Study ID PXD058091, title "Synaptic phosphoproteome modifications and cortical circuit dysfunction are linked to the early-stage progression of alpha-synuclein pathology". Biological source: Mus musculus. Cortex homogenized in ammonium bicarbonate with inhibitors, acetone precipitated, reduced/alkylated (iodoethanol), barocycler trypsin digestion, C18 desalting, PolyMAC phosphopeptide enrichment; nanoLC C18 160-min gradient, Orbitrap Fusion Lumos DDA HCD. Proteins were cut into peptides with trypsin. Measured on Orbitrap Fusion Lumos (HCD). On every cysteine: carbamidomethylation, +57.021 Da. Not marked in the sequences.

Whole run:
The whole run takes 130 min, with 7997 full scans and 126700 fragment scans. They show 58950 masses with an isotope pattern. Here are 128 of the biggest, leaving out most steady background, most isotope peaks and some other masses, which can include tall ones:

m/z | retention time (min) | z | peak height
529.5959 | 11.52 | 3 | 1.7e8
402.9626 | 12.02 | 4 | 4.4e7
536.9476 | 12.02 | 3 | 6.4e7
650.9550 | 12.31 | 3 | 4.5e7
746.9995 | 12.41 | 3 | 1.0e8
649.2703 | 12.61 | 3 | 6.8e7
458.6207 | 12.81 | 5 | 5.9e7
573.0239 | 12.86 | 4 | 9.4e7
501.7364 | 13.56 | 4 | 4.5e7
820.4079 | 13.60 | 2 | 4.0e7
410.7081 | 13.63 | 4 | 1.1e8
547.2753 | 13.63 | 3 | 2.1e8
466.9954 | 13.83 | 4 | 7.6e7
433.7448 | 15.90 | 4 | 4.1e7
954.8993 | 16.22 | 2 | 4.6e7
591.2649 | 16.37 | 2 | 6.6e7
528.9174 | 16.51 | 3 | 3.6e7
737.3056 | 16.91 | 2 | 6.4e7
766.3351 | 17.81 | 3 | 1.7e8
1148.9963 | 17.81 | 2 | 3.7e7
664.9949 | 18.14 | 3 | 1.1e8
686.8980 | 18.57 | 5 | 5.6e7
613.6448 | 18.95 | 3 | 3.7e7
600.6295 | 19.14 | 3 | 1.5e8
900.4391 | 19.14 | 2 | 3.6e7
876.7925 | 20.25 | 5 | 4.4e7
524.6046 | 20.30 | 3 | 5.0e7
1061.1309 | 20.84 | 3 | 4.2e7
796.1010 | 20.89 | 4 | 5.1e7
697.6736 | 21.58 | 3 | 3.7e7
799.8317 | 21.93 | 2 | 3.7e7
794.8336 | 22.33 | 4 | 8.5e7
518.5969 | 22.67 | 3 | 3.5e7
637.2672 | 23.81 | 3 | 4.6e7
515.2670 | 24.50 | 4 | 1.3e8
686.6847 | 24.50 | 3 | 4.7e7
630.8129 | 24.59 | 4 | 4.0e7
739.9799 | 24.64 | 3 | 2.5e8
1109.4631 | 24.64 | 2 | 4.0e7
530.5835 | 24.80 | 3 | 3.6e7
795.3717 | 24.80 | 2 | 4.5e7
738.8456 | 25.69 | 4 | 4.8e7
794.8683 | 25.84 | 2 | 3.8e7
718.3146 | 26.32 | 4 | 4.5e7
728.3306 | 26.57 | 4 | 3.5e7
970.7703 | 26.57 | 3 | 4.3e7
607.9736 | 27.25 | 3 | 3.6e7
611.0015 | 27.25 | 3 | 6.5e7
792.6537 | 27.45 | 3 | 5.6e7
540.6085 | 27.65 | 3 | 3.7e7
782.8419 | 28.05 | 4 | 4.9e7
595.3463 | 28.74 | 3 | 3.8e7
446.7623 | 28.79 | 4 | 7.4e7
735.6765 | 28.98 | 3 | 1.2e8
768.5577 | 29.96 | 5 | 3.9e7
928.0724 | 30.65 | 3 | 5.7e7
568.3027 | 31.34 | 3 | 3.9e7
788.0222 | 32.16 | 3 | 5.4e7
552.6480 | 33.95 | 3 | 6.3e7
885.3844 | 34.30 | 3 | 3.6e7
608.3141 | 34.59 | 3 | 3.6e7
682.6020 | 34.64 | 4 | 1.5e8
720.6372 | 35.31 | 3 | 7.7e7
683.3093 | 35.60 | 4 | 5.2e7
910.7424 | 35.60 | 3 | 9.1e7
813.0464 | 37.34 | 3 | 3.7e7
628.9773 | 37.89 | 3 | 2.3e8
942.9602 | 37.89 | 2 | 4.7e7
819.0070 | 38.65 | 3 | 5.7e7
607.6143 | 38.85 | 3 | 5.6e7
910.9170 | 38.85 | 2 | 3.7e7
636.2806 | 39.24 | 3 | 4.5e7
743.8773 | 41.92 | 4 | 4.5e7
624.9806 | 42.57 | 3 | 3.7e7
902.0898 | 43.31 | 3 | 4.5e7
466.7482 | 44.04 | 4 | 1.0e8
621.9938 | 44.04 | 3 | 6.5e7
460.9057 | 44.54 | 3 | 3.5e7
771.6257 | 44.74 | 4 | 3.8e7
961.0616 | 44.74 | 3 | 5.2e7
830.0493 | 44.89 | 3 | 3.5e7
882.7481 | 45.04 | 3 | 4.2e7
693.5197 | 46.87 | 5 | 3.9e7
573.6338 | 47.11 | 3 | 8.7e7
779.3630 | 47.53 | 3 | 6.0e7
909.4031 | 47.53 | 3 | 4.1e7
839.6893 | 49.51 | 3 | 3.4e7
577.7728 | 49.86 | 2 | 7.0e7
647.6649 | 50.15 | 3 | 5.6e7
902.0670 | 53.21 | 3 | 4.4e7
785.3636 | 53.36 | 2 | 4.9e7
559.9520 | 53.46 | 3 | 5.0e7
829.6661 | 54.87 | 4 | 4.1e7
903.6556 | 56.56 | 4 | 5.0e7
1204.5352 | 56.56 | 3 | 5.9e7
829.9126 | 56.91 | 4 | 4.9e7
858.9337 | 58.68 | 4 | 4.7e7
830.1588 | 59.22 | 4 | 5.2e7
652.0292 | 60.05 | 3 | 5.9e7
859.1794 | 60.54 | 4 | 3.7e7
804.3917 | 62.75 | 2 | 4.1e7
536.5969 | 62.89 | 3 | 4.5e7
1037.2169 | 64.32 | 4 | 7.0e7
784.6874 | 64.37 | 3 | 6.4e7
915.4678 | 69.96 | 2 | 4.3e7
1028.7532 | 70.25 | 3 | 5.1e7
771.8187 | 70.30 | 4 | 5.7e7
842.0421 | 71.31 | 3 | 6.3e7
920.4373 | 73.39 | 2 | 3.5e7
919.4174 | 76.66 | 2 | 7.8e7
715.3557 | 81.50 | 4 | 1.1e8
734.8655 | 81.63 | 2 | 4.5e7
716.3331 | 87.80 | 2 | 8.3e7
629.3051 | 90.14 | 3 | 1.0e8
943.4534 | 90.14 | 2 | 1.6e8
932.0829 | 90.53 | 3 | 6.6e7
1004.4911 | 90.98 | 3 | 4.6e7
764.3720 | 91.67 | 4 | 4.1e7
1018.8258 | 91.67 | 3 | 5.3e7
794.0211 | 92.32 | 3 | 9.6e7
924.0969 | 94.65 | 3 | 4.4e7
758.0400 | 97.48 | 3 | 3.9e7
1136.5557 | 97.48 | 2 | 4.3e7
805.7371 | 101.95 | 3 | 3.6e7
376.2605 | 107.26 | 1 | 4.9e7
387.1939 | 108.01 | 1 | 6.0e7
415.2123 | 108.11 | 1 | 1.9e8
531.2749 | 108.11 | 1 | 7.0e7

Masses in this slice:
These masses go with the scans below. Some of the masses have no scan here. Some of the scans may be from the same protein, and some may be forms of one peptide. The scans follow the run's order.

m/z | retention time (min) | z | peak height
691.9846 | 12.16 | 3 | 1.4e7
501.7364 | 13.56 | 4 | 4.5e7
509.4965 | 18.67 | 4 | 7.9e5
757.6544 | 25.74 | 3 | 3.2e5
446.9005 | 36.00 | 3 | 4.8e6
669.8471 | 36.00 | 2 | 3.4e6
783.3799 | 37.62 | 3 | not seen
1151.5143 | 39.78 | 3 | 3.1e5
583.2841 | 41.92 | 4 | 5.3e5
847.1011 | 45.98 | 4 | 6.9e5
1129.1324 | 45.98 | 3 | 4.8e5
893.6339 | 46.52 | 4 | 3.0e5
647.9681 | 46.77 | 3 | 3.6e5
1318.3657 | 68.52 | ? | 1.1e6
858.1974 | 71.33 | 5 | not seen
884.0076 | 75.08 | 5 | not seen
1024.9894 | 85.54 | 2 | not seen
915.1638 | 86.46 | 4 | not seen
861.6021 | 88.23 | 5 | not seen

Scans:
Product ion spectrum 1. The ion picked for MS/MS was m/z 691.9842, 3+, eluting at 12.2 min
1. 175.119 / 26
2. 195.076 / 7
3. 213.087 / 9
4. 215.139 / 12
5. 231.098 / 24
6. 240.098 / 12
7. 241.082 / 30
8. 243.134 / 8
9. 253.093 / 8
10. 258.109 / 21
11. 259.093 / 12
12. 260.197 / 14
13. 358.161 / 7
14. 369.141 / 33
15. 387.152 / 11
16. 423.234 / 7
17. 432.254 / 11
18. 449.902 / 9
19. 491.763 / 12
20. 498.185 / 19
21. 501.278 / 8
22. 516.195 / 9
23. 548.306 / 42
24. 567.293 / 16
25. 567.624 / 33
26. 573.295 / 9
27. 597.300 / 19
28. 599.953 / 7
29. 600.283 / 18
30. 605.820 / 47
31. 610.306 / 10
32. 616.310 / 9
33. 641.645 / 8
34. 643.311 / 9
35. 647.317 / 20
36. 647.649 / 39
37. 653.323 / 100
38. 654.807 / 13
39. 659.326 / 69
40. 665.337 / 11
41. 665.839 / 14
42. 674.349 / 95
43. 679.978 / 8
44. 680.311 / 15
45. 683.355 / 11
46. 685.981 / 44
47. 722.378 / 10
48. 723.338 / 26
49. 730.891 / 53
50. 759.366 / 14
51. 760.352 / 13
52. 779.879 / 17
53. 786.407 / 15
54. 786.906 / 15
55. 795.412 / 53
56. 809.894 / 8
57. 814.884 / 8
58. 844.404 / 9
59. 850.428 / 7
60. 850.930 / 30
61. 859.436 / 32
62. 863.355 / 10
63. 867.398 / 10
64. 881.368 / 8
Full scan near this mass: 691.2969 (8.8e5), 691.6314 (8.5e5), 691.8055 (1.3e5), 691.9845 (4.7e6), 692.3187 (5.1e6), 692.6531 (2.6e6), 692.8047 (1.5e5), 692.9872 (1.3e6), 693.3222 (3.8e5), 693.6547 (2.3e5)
Fragment ions: y1 at 175.119, y3 at 432.254, y9++ at 597.300, y10++ at 654.807, y11++ at 723.338, y12++ at 779.879, y13++ at 844.404, b2 at 259.093, b3 at 387.152, b4 at 516.195, b7 at 881.368, y4-H3PO4 at 501.278, y7-H3PO4++ at 423.234, y8-H3PO4++ at 491.763, y9-H3PO4++ at 548.306, y10-H3PO4++ at 605.820, y11-H3PO4++ at 674.349, y12-H3PO4++ at 730.891, y13-H3PO4++ at 795.412, y14-H3PO4++ at 859.436, b2-H2O at 241.082, b3-H2O at 369.141, b4-H2O at 498.185, b7-H2O at 863.355, a2 at 231.098, precursor-H3PO4+++ at 659.326, precursor-H2O+++ at 685.981, EL-CO internal at 215.139, EQ-H2O internal at 240.098, EL internal at 243.134, HD internal at 253.093, EQ internal at 258.109
Best hit: EEQELHDIHSTRS[Phospho]KER, 0.50 / EEQELHDIHS[Phospho]TRSKER, 0.35 / EEQELHDIHST[Phospho]RSKER, 0.10
The doubt is over which residue is modified.

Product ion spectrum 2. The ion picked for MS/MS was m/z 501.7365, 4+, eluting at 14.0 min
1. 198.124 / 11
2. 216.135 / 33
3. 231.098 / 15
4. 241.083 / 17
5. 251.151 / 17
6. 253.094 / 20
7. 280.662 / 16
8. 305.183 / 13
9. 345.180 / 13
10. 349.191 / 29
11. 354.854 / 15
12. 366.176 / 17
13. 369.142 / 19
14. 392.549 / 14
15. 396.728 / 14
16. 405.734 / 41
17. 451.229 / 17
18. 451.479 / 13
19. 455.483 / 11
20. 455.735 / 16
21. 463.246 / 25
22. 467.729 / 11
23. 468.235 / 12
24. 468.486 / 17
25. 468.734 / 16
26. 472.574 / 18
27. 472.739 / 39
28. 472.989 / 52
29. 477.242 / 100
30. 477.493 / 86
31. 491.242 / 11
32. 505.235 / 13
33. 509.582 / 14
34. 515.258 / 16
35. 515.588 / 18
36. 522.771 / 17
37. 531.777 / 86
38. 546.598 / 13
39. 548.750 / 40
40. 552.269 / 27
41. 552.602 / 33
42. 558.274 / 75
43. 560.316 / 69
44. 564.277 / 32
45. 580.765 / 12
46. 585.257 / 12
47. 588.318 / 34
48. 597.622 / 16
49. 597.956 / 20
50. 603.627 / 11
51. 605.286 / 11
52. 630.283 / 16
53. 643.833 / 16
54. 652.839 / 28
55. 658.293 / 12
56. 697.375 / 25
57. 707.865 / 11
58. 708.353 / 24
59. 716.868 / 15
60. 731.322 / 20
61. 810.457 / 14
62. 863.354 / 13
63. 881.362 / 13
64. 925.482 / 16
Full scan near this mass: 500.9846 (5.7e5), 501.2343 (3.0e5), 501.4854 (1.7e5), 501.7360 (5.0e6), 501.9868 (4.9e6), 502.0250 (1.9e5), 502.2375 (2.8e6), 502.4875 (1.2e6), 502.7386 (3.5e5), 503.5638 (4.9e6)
Fragment ions: y5 at 658.293, y9++ at 580.765, b2 at 216.135, b3 at 345.180, b6 at 731.322, b9++ at 548.750, b10++ at 605.286, b14+++ at 564.277, y5-H3PO4 at 560.316, y5-H3PO4++ at 280.662, y6-H3PO4 at 697.375, y6-H3PO4++ at 349.191, y7-H3PO4 at 810.457, y7-H3PO4++ at 405.734, y8-H3PO4 at 925.482, y8-H3PO4++ at 463.246, y9-H3PO4++ at 531.777, y10-H3PO4++ at 588.318, y11-H3PO4++ at 652.839, y12-H3PO4++ at 716.868, b2-H2O at 198.124, b5-NH3 at 585.257, precursor-H3PO4++++ at 477.242, LH internal at 251.151, HD internal at 253.094, LHD internal at 366.176, precursor-H3PO4++++ 13C at 477.493
Best hit: SKEEQELHDIHSTRS[Phospho]K, 0.65 / SKEEQELHDIHS[Phospho]TRSK, 0.20 / SKEEQELHDIHST[Phospho]RSK, 0.15
The doubt is over which residue is modified.

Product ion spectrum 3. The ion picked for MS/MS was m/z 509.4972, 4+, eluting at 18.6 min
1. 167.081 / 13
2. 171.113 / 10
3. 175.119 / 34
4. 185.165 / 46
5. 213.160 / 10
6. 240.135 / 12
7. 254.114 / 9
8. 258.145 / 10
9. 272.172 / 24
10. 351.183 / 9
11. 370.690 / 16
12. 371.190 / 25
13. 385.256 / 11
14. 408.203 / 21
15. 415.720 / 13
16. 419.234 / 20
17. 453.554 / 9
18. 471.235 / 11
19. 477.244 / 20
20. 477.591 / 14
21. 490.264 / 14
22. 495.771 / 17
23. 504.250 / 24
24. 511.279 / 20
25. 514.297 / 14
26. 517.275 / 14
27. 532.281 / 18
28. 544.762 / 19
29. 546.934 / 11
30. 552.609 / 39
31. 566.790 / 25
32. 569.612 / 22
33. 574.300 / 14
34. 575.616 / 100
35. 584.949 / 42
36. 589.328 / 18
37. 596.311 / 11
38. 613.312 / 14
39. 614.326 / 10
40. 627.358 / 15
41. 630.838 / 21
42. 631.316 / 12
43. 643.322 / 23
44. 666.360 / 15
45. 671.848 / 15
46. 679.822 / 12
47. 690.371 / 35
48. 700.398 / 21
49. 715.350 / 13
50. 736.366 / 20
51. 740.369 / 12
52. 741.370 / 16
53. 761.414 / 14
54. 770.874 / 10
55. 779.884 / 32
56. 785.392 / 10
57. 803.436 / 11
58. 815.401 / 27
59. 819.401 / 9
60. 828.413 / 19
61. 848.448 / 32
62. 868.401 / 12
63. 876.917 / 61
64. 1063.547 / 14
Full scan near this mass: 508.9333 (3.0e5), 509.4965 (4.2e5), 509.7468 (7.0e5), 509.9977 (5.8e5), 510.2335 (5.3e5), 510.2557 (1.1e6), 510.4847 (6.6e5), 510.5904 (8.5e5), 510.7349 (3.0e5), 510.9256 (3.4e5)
Fragment ions: y1 at 175.119, y4 at 517.275, y5 at 631.316, y7 at 815.401, y7++ at 408.203, y10++ at 614.326, y11++ at 671.848, y12++ at 736.366, y13++ at 779.884, y14++ at 828.413, y14+++ at 552.609, b2 at 213.160, y5-H2O at 613.312, y13-H2O++ at 770.874, y14-H2O++ at 819.401, a2 at 185.165
Best hit: VIS[Phospho]PSEDRKQPSNNLDR, 0.70 / VISPS[Phospho]EDRKQPSNNLDR, 0.30
The doubt is over which residue is modified.
Probable second peptide in the scan: GLSATVTGGQK/2 at m/z 509.78, with b2 at 171.113, b3 at 258.145, y5 at 490.264, y6 at 589.328, y8 at 761.414, y9 at 848.448

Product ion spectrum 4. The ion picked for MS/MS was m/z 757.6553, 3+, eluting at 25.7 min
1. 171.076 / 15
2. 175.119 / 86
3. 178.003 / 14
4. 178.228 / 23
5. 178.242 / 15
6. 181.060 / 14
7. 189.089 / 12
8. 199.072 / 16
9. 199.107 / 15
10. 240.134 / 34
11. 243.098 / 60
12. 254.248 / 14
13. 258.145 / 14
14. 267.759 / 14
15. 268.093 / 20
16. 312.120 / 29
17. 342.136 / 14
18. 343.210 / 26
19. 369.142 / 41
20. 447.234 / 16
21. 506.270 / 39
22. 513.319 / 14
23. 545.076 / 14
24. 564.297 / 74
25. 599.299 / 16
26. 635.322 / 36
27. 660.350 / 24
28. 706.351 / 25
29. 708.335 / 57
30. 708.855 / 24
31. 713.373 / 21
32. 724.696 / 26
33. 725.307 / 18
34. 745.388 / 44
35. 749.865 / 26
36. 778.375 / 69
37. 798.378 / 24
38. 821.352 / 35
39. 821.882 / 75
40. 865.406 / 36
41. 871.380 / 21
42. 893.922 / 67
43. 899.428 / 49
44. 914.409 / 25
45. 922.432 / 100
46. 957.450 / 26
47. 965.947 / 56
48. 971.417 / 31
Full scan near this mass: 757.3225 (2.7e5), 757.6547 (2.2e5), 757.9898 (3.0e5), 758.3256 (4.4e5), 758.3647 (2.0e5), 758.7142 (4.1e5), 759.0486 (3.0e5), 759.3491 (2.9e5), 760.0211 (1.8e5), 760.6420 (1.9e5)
Fragment ions: y1 at 175.119, y7 at 745.388, y10++ at 564.297, y17++ at 914.409, y19++ at 971.417, b2 at 243.098, y13-H3PO4++ at 706.351, y14-H3PO4++ at 749.865, y15-H3PO4++ at 778.375, y16-H3PO4++ at 821.882, y17-H3PO4++ at 865.406, y18-H3PO4++ at 893.922, y19-H3PO4++ at 922.432, y20-H3PO4++ at 965.947, b3-H2O at 312.120, b4-H2O at 369.142
Best hit: [Acetyl]-AESGGSSGSSQS[Phospho]PERPSSLADR, 0.70 / [Acetyl]-AESGGSSGSS[Phospho]QSPERPSSLADR, 0.25
The doubt is over which residue is modified.

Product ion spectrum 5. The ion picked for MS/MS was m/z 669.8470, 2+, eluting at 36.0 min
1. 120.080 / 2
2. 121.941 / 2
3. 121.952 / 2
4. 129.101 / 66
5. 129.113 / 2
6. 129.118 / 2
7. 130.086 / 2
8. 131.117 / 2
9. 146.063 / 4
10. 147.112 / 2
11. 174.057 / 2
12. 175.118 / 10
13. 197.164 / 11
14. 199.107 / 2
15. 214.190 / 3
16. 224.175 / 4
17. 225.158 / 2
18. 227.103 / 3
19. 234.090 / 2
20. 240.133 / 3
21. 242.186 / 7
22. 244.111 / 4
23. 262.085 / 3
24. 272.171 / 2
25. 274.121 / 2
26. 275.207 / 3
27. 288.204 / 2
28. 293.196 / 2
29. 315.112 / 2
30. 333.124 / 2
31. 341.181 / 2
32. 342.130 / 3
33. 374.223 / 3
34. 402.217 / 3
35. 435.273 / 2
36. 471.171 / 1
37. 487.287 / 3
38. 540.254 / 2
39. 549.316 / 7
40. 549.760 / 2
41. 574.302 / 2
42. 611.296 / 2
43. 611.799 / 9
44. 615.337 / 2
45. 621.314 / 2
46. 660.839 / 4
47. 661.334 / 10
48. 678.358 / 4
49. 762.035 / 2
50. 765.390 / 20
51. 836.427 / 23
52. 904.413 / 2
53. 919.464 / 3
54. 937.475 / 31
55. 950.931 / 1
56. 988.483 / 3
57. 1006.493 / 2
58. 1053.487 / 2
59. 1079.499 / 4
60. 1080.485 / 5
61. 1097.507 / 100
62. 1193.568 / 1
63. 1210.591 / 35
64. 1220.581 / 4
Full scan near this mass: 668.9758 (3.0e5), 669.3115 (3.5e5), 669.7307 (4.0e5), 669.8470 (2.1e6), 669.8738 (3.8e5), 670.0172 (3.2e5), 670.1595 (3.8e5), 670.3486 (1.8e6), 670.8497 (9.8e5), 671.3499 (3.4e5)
Fragment ions: y1 at 175.118, y2 at 288.204, y3 at 435.273, y4 at 549.316, y5 at 678.358, y6 at 765.390, y7 at 836.427, y8 at 937.475, y9 at 1097.507, y10 at 1210.591, b2 at 242.186, b3 at 402.217, b5 at 574.302, b6 at 661.334, b8 at 904.413, y8-H2O at 919.464, y9-H2O at 1079.499, y9-NH3 at 1080.485, y9-H2O++ at 540.254, y10-NH3 at 1193.568, b2-H2O at 224.175, b2-NH3 at 225.158, a2 at 214.190, a3 at 374.223, precursor-H2O++ at 660.839, CT-CO internal at 234.090, CT internal at 262.085, IC internal at 274.121, CTA-H2O internal at 315.112, CTA internal at 333.124, imm(F) at 120.080, imm(R) at 129.113
Best hit: KICTASENFLR, 0.99

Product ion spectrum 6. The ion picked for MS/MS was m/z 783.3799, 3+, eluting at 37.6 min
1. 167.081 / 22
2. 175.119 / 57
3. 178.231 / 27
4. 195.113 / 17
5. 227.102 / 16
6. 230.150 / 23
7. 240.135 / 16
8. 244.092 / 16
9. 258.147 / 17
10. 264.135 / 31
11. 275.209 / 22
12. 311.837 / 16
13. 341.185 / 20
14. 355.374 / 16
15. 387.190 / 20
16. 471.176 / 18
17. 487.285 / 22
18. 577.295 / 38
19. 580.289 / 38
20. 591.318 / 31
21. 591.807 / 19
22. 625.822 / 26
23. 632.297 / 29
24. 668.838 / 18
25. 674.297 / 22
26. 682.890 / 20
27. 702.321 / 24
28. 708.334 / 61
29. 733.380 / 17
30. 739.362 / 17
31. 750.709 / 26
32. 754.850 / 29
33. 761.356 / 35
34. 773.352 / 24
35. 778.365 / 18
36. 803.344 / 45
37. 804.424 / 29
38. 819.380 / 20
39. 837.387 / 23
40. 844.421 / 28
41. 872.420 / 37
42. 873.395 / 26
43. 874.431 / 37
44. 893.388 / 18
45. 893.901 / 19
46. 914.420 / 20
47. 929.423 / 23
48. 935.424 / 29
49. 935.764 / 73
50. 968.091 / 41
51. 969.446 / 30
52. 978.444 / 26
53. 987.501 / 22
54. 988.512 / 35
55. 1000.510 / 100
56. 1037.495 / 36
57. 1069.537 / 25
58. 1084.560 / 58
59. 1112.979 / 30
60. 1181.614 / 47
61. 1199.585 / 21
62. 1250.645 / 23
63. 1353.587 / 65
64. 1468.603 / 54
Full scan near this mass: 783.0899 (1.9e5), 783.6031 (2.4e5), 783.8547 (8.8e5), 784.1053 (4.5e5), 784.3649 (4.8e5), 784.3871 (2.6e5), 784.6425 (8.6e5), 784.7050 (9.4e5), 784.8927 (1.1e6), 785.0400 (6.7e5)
Fragment ions: y1 at 175.119, y6 at 632.297, y7 at 761.356, y8 at 874.431, y9 at 987.501, y10 at 1084.560, y11 at 1181.614, y11++ at 591.318, b6 at 702.321, b7 at 773.352, b8 at 872.420, b9 at 1000.510, y5-H2O++ at 264.135, y12-H3PO4 at 1250.645, y12-H3PO4++ at 625.822, b10-H3PO4 at 1069.537, a8 at 844.421, precursor-H3PO4+++ at 750.709
Best hit: RSDSQQAVKS[Phospho]PPLLESPDASR, 0.99

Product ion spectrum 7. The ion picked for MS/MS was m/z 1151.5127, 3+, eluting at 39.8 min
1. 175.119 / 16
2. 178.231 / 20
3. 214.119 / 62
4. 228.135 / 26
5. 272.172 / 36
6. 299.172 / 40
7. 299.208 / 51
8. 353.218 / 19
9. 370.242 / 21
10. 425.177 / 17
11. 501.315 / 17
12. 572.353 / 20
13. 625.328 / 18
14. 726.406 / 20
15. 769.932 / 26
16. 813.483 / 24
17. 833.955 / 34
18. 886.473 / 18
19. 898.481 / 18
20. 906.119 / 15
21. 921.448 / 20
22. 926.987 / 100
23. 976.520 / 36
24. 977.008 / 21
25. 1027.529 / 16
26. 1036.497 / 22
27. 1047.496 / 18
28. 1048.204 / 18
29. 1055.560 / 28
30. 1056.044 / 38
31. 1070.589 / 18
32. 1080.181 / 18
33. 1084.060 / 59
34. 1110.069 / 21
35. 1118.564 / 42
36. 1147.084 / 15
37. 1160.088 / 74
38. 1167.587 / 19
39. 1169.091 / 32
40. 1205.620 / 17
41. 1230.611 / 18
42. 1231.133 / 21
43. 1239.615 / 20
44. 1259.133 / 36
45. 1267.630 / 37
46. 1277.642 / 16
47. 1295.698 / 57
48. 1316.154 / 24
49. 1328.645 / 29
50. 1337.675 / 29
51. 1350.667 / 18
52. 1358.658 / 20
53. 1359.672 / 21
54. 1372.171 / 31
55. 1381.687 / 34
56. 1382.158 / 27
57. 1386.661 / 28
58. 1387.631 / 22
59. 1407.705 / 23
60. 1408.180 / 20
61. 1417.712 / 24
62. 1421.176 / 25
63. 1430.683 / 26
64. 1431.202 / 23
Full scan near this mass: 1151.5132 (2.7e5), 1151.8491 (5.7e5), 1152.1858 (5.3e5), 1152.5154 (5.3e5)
Fragment ions: y1 at 175.119, y2 at 272.172, y4 at 501.315, y5 at 572.353, y7 at 813.483, y9 at 1070.589, y12 at 1295.698, y13++ at 726.406, y14++ at 769.932, y15++ at 833.955, y16++ at 898.481, y17++ at 926.987, y18++ at 976.520, y20++ at 1055.560, y21++ at 1084.060, y22++ at 1167.587, b3 at 214.119, y22-H3PO4++ at 1118.564, y23-H3PO4++ at 1169.091, b8-H3PO4 at 625.328, GGL internal at 228.135, GGLA internal at 299.172
Best hit: VGGLAS[Phospho]GTGS[Phospho]ATS[Phospho]GGTVGEQSRPGAQEQLATKPR, 0.55 / VGGLAS[Phospho]GT[Phospho]GSATS[Phospho]GGTVGEQSRPGAQEQLATKPR, 0.15 / VGGLASGT[Phospho]GS[Phospho]ATS[Phospho]GGTVGEQSRPGAQEQLATKPR, 0.10 / VGGLAS[Phospho]GTGSAT[Phospho]S[Phospho]GGTVGEQSRPGAQEQLATKPR, 0.05 / anything else, 0.15
The doubt is over which residue is modified.

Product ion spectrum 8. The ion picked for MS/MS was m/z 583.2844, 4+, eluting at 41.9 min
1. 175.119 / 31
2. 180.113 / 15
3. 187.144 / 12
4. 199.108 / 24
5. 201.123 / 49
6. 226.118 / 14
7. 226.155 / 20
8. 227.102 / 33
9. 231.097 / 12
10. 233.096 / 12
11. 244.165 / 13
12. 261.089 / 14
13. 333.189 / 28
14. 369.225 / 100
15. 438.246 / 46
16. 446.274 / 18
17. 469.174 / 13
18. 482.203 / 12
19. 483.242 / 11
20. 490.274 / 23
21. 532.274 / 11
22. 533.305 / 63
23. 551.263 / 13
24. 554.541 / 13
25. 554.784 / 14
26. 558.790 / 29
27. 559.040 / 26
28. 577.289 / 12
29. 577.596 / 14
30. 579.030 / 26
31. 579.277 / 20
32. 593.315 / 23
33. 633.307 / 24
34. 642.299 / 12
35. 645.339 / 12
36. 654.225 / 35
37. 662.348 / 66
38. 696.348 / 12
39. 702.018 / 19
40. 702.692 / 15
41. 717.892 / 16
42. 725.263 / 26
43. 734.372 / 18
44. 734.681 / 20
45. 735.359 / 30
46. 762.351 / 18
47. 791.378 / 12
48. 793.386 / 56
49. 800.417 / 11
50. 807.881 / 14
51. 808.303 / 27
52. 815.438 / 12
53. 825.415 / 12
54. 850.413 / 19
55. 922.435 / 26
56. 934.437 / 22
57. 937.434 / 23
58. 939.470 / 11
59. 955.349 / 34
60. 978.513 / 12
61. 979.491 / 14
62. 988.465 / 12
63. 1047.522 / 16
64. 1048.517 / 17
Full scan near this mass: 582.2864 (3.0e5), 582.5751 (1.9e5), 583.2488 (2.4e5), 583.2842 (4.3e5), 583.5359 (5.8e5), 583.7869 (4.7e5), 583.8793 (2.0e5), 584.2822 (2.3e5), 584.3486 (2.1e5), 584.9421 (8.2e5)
Fragment ions: y1 at 175.119, y3 at 369.225, y11++ at 642.299, y17++ at 988.465, y19+++ at 734.681, y19++++ at 551.263, b2 at 226.155, b5 at 633.307, b6 at 762.351, b8 at 934.437, b9 at 1047.522, b12++ at 696.348, y4-H3PO4 at 438.246, y11-H3PO4++ at 593.315, y15-H3PO4++ at 800.417, y17-H3PO4++ at 939.470, precursor-H3PO4++++ at 558.790, precursor-NH3++++ at 579.030, precursor-H3PO4++++ 13C at 559.040, precursor-NH3++++ 13C at 579.277, b9 13C at 1048.517
Best hit: KPEMFETAIKESTSSKS[Phospho]PPR, 0.95

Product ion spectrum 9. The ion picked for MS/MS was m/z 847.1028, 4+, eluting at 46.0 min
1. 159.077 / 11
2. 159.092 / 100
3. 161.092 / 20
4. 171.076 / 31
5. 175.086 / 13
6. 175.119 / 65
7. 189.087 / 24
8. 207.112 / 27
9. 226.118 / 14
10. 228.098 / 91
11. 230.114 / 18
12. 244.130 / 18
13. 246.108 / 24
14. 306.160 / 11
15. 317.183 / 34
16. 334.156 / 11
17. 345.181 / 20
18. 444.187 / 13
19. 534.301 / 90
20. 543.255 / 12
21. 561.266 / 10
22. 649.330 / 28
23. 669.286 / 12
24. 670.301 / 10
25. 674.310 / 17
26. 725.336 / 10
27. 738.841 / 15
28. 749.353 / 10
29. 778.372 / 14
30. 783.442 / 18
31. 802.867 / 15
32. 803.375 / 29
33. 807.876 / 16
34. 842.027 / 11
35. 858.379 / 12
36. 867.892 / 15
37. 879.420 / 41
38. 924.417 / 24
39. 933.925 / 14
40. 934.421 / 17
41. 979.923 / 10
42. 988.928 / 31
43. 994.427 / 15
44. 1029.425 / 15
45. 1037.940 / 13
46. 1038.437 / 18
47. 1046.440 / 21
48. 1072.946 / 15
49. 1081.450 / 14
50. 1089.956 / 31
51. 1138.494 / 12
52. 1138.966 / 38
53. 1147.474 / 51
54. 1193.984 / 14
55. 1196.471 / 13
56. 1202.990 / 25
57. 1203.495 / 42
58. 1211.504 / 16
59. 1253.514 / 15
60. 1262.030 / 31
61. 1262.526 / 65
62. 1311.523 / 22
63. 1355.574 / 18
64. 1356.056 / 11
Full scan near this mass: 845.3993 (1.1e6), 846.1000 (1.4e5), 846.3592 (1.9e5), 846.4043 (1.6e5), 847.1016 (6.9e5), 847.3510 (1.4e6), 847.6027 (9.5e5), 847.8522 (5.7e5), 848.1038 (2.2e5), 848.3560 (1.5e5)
Fragment ions: y1 at 175.119, y5 at 534.301, y6 at 649.330, y7 at 778.372, y8 at 879.420, y9 at 994.427, y17++ at 1037.940, y19++ at 1138.966, b2 at 189.087, b3 at 246.108, b4 at 345.181, b20++ at 1196.471, y12-H3PO4++ at 674.310, y13-H3PO4++ at 738.841, y14-H3PO4++ at 802.867, y16-H3PO4++ at 924.417, y17-H3PO4++ at 988.928, y17-NH3++ at 1029.425, y18-H3PO4++ at 1046.440, y19-H3PO4++ at 1089.956, y21-H3PO4++ at 1211.504, y22-H3PO4++ at 1262.030, b2-H2O at 171.076, b3-H2O at 228.098, b6-H2O at 561.266, b20-H3PO4++ at 1147.474, a2 at 161.092, a4 at 317.183, TG internal at 159.077, GVS-H2O internal at 226.118, TQ internal at 230.114, GVS internal at 244.130, FW-CO internal at 306.160, FW internal at 334.156, EQER internal at 543.255, imm(W) at 159.092, y14-H3PO4++ 13C at 803.375, y17++ 13C at 1038.437, y22-H3PO4++ 13C at 1262.526
Best hit: STGVSFWTQDSDENEQERQS[Phospho]DTEDGSSKR, 0.98

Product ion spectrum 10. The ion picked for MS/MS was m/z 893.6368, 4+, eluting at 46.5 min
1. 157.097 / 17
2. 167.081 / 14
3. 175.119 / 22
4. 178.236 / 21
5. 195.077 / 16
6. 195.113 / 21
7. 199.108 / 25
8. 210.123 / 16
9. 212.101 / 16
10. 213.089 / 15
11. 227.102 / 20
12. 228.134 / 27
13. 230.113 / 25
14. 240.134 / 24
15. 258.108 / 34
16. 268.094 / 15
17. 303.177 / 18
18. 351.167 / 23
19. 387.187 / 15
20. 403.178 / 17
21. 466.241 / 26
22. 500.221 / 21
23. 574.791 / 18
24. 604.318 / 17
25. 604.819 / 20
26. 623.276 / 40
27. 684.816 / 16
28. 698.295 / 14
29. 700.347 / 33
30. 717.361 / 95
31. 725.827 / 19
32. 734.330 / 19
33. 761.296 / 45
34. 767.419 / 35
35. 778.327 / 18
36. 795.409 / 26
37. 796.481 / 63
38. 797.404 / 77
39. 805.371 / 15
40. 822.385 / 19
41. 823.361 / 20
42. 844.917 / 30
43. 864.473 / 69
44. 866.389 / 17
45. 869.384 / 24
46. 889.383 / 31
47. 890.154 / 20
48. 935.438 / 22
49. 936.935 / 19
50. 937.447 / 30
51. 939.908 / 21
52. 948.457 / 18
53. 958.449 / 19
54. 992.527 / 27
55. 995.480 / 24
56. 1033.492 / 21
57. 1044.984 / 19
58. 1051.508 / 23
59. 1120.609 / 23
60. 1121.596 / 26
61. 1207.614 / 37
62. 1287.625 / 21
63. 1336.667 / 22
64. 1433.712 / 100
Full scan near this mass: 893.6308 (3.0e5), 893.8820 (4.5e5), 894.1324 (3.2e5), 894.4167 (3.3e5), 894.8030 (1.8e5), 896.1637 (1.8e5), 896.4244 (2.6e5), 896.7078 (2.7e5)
Fragment ions: y1 at 175.119, y2 at 303.177, y3 at 466.241, y5 at 700.347, y6 at 797.404, y10++ at 623.276, b3 at 403.178, b6 at 761.296, b7 at 889.383, b16++ at 939.908, b18++ at 1044.984, b8-H2O++ at 500.221
Best hit: RMDNEDKQETQSPTMSPLAS[Phospho]PPSS[Phospho]PPHYQR, 0.60 / RMDNEDKQETQSPTMSPLAS[Phospho]PPS[Phospho]SPPHYQR, 0.10 / RMDNEDKQETQS[Phospho]PTMSPLASPPSS[Phospho]PPHYQR, 0.05 / anything else, 0.25
The doubt is over which residue is modified.

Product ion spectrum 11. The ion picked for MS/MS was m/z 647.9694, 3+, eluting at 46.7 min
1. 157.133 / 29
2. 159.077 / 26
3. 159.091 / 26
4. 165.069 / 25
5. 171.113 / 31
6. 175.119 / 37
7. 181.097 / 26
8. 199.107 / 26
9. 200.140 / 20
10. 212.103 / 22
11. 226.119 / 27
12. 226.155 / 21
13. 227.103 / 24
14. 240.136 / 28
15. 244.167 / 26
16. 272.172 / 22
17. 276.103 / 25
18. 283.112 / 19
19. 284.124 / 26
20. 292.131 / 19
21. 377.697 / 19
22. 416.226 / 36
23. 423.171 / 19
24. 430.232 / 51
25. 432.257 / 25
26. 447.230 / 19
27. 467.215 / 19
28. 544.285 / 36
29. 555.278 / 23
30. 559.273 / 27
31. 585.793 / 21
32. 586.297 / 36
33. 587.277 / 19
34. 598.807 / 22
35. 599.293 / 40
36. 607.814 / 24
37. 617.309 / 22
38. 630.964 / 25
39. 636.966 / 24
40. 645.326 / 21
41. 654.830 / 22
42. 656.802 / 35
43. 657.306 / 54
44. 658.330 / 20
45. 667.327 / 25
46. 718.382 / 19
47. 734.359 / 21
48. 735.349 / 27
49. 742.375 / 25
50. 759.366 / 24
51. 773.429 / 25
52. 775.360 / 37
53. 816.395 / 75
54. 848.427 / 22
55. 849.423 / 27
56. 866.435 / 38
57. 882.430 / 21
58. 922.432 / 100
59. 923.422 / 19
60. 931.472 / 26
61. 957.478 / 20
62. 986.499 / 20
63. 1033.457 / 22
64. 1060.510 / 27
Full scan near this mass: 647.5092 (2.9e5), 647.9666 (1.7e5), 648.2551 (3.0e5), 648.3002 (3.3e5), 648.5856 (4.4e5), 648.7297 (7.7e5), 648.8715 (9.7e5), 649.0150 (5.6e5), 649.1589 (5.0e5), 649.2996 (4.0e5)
Fragment ions: y1 at 175.119, y4 at 416.226, y5 at 544.285, y6 at 645.326, y7 at 759.366, y8 at 816.395, y10 at 1060.510, y13-H3PO4++ at 667.327
Best hit: VPEKGGFS[Phospho]PFGNTQGPSR, 0.90

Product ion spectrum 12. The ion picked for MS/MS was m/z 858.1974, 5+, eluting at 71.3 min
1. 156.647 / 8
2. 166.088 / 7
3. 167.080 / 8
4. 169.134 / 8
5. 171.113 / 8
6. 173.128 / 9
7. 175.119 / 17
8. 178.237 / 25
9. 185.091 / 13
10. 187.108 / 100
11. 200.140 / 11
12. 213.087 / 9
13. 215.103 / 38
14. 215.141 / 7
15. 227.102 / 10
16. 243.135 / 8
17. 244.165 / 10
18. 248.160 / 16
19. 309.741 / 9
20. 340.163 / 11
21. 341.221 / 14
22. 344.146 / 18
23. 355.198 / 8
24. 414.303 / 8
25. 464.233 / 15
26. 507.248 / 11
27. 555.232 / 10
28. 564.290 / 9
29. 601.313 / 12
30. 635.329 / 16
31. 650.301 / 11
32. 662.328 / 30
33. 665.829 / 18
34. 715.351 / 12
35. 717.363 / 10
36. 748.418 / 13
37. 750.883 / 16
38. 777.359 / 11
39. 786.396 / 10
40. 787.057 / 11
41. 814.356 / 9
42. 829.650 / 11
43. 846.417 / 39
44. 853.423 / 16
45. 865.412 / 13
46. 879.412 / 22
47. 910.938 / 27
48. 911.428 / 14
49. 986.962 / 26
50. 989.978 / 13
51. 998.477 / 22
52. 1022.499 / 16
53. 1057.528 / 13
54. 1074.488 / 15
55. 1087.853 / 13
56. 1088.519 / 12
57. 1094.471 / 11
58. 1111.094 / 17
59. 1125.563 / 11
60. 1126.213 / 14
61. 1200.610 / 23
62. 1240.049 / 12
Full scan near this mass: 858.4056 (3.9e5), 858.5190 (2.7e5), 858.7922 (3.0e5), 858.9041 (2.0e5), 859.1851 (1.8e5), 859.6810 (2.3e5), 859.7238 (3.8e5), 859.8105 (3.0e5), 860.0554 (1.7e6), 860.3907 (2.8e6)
Fragment ions: y2 at 248.160, y4 at 464.233, y6 at 650.301, y8 at 846.417, y11 at 1200.610, y16++ at 879.412, b2 at 215.103, b3 at 344.146, a2 at 187.108, PEK internal at 355.198
Best hit: DVEMGNSVIEENEMKKPY[Phospho]QLIAQDNEPEKPVADSETK isolated at M+2, 0.25 / DVEMGNS[Phospho]VIEENEMKKPYQLIAQDNEPEKPVADSETK isolated at M+2, 0.20 / DVEMGNSVIEEN[Deamidated]EMKKPY[Phospho]QLIAQDNEPEKPVADSETK isolated at M+1, 0.20 / DVEMGN[Deamidated]SVIEENEMKKPY[Phospho]QLIAQDNEPEKPVADSETK isolated at M+1, 0.15 / anything else, 0.20

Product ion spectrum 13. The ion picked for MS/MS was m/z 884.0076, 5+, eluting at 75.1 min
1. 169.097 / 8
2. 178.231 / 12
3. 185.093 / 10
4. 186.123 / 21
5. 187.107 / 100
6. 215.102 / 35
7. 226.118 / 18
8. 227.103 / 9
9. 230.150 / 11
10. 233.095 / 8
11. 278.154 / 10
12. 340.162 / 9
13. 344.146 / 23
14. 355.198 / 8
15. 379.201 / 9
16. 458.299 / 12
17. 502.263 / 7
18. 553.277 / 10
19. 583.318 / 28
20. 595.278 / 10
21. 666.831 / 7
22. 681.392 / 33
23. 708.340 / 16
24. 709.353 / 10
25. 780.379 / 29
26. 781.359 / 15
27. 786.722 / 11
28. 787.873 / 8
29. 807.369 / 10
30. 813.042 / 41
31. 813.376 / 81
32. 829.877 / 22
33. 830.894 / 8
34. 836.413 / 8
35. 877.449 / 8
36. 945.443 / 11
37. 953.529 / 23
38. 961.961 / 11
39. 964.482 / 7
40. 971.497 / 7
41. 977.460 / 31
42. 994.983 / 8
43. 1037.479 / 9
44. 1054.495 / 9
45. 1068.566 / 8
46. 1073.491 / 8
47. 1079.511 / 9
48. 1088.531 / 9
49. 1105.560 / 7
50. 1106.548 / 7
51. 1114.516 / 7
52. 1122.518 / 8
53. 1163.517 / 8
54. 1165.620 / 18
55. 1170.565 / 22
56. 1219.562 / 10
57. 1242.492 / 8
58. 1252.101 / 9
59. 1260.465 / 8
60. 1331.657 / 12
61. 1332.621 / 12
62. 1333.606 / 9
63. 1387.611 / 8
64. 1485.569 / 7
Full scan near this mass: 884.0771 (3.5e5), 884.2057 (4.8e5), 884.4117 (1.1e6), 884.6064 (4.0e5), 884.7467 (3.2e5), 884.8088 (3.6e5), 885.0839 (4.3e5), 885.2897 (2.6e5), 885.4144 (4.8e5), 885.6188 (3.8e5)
Fragment ions: y2 at 278.154, y3 at 379.201, y5 at 595.278, y9 at 977.460, y10 at 1105.560, y10++ at 553.277, y12 at 1331.657, y14++ at 787.873, y22++ at 1252.101, b2 at 215.102, b3 at 344.146, y10-NH3 at 1088.531, a2 at 187.107, PEK internal at 355.198, PYQL internal at 502.263
Best hit: DVEMGNS[Phospho]VIEENEMKKPYQLIAQDNEPEKPVADSETKM, 0.55 / DVEMGNSVIEENEMKKPY[Phospho]QLIAQDNEPEKPVADSETKM, 0.35
The doubt is over which residue is modified.

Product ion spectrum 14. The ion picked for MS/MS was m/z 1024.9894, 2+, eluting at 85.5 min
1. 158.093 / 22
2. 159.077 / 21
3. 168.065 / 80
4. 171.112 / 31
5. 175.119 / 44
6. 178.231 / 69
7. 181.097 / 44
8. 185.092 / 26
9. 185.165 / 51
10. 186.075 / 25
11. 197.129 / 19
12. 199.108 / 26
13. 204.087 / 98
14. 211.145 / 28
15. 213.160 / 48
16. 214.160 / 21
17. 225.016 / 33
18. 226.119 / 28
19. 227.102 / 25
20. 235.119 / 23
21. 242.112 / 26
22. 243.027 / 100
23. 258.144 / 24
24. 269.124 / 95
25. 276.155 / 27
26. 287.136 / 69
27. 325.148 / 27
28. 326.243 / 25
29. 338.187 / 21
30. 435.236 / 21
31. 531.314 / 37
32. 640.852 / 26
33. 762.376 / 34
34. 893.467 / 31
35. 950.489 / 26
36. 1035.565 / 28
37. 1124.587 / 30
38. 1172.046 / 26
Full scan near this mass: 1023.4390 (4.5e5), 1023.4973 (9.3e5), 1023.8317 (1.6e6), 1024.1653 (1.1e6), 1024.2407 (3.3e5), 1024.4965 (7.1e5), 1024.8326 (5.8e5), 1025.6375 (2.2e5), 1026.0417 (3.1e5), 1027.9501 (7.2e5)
Fragment ions: no assignments
Best hit: not identified

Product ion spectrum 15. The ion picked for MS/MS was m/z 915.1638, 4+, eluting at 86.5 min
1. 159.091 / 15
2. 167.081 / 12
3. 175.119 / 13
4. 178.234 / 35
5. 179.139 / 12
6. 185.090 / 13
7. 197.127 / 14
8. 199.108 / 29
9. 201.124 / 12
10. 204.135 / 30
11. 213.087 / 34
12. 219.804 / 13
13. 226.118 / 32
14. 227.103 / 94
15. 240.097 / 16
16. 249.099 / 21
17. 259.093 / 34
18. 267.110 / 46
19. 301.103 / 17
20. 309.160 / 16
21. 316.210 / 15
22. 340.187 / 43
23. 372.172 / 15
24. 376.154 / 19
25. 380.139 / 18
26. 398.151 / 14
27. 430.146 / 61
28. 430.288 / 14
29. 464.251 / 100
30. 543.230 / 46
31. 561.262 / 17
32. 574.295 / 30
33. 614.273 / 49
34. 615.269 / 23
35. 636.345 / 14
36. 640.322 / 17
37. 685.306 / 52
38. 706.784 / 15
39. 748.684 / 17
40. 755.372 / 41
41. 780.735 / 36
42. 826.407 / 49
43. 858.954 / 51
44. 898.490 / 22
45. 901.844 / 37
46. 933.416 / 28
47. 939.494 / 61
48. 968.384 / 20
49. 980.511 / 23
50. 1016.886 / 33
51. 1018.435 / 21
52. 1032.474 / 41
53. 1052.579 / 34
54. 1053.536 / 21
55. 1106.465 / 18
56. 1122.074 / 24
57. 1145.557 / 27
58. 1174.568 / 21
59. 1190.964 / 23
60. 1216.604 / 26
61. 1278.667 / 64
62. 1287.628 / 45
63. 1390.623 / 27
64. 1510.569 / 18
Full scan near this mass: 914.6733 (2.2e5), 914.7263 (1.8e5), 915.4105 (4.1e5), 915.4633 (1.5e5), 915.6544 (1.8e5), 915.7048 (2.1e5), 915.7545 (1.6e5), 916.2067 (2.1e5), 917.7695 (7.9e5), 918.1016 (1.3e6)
Fragment ions: y2 at 204.135, y4 at 464.251, y6 at 755.372, y7 at 826.407, y8 at 939.494, y9 at 1052.579, y11 at 1278.667, b2 at 267.110, b3 at 398.151, b17++ at 1016.886, b2-H2O at 249.099, b3-H2O at 380.139, b15-H2O++ at 901.844, PEI internal at 340.187, PDY internal at 376.154
Best hit: EHMM[Oxidation]DGVTTRTFCGT[Phospho]PDYIAPEIIAYQPYGK, 0.25 / EHMM[Oxidation]DGVT[Phospho]TRTFCGTPDYIAPEIIAYQPYGK, 0.25 / EHMM[Oxidation]DGVTT[Phospho]RTFCGTPDYIAPEIIAYQPYGK, 0.15 / EHMM[Oxidation]DGVTTRT[Phospho]FCGTPDYIAPEIIAYQPYGK, 0.10 / anything else, 0.25
The doubt is over which residue is modified.

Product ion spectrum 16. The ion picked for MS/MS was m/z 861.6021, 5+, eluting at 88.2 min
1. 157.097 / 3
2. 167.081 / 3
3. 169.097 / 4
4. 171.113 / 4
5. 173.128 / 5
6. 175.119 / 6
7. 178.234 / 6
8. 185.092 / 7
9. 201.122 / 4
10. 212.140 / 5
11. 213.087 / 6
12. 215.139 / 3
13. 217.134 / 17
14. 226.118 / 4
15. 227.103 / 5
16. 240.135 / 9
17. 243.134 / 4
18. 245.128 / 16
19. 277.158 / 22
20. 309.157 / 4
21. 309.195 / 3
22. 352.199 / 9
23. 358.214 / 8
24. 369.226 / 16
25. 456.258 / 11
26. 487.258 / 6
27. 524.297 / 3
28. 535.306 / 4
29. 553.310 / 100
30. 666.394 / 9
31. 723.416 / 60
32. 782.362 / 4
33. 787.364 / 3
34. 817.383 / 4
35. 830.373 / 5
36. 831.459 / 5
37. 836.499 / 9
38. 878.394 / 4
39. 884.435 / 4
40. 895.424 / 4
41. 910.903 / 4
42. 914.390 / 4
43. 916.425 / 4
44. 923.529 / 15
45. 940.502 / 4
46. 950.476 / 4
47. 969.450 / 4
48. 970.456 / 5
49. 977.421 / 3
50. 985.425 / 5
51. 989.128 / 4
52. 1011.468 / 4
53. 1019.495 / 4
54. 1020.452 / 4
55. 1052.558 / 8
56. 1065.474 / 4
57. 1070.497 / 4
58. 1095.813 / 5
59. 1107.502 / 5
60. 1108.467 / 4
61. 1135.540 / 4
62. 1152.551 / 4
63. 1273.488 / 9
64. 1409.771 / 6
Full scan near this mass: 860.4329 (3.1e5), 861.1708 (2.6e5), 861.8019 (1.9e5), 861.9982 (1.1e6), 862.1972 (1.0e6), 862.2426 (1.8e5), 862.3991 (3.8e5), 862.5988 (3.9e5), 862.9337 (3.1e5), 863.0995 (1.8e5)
Fragment ions: y1 at 175.119, y3 at 369.226, y4 at 456.258, y5 at 553.310, y5++ at 277.158, y6 at 666.394, y7 at 723.416, y8 at 836.499, y9 at 923.529, y13 at 1409.771, y3-NH3 at 352.199, b3-H2O at 240.135, b12-H3PO4 at 1273.488, PS-CO internal at 157.097, PS-H2O internal at 167.081, LG internal at 171.113, SL-CO internal at 173.128, PS internal at 185.092, SL internal at 201.122, DP internal at 213.087, LE-CO internal at 215.139, PF-CO internal at 217.134, PQ internal at 226.118, LE internal at 243.134, PF internal at 245.128, IPF internal at 358.214, PFLE internal at 487.258
Best hit: GSLDS[Phospho]DNDDEKDPQHSSNATHHADKIPFLESLGLPSPPR, 0.20 / GS[Phospho]LDSDNDDEKDPQHSSNATHHADKIPFLESLGLPSPPR, 0.20 / GSLDSDNDDEKDPQHS[Phospho]SNATHHADKIPFLESLGLPSPPR, 0.20 / GSLDSDNDDEKDPQHSS[Phospho]NATHHADKIPFLESLGLPSPPR, 0.20 / anything else, 0.20
The doubt is over which residue is modified.

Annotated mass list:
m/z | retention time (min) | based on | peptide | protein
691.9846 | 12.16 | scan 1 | EEQELHDIHSTRS[Phospho]KER (site uncertain) | Gpm6a
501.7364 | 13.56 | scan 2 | SKEEQELHDIHSTRS[Phospho]K (site uncertain) | Gpm6a
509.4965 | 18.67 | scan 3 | VIS[Phospho]PSEDRKQPSNNLDR (site uncertain) | Prkca
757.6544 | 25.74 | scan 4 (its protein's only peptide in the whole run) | [Acetyl]-AESGGSSGSSQS[Phospho]PERPSSLADR (site uncertain) | Klhl26 (rests on one peptide)
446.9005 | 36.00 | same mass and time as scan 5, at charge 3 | KICTASENFLR | Gpm6a
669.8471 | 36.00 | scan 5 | KICTASENFLR | Gpm6a
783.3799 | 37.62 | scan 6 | RSDSQQAVKS[Phospho]PPLLESPDASR | Snx17
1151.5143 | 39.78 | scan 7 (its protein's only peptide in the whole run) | VGGLAS[Phospho]GTGS[Phospho]ATS[Phospho]GGTVGEQSRPGAQEQLATKPR (site uncertain) | Gjc2 (rests on one peptide)
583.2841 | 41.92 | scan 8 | KPEMFETAIKESTSSKS[Phospho]PPR | Gtf2i
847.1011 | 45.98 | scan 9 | STGVSFWTQDSDENEQERQS[Phospho]DTEDGSSKR | Ppp1r12a
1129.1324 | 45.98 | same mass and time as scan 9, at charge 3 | STGVSFWTQDSDENEQERQS[Phospho]DTEDGSSKR | Ppp1r12a
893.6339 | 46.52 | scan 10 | RMDNEDKQETQSPTMSPLAS[Phospho]PPSS[Phospho]PPHYQR (uncertain) | Reps2, if the peptide is right
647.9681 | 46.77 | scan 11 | VPEKGGFS[Phospho]PFGNTQGPSR | Rab3gap2
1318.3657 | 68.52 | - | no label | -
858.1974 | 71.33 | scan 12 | DVEMGNSVIEENEMKKPY[Phospho]QLIAQDNEPEKPVADSETK isolated at M+2 (only a guess) | Slc1a3, if the peptide is right
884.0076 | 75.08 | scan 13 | DVEMGNS[Phospho]VIEENEMKKPYQLIAQDNEPEKPVADSETKM (site uncertain) | Slc1a3
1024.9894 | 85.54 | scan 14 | no label | -
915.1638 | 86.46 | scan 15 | EHMM[Oxidation]DGVTTRTFCGT[Phospho]PDYIAPEIIAYQPYGK (only a guess) | Prkca, if the peptide is right
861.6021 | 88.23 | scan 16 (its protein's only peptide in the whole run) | GSLDS[Phospho]DNDDEKDPQHSSNATHHADKIPFLESLGLPSPPR (only a guess) | Slc4a4, if the peptide is right (rests on one peptide)

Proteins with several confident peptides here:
- Scans 1, 2 and 5: 3 peptides of Neuronal membrane glycoprotein M6-a (Gpm6a, P35802). These scans cover residues 190-200 and 256-273 of its 278 residues.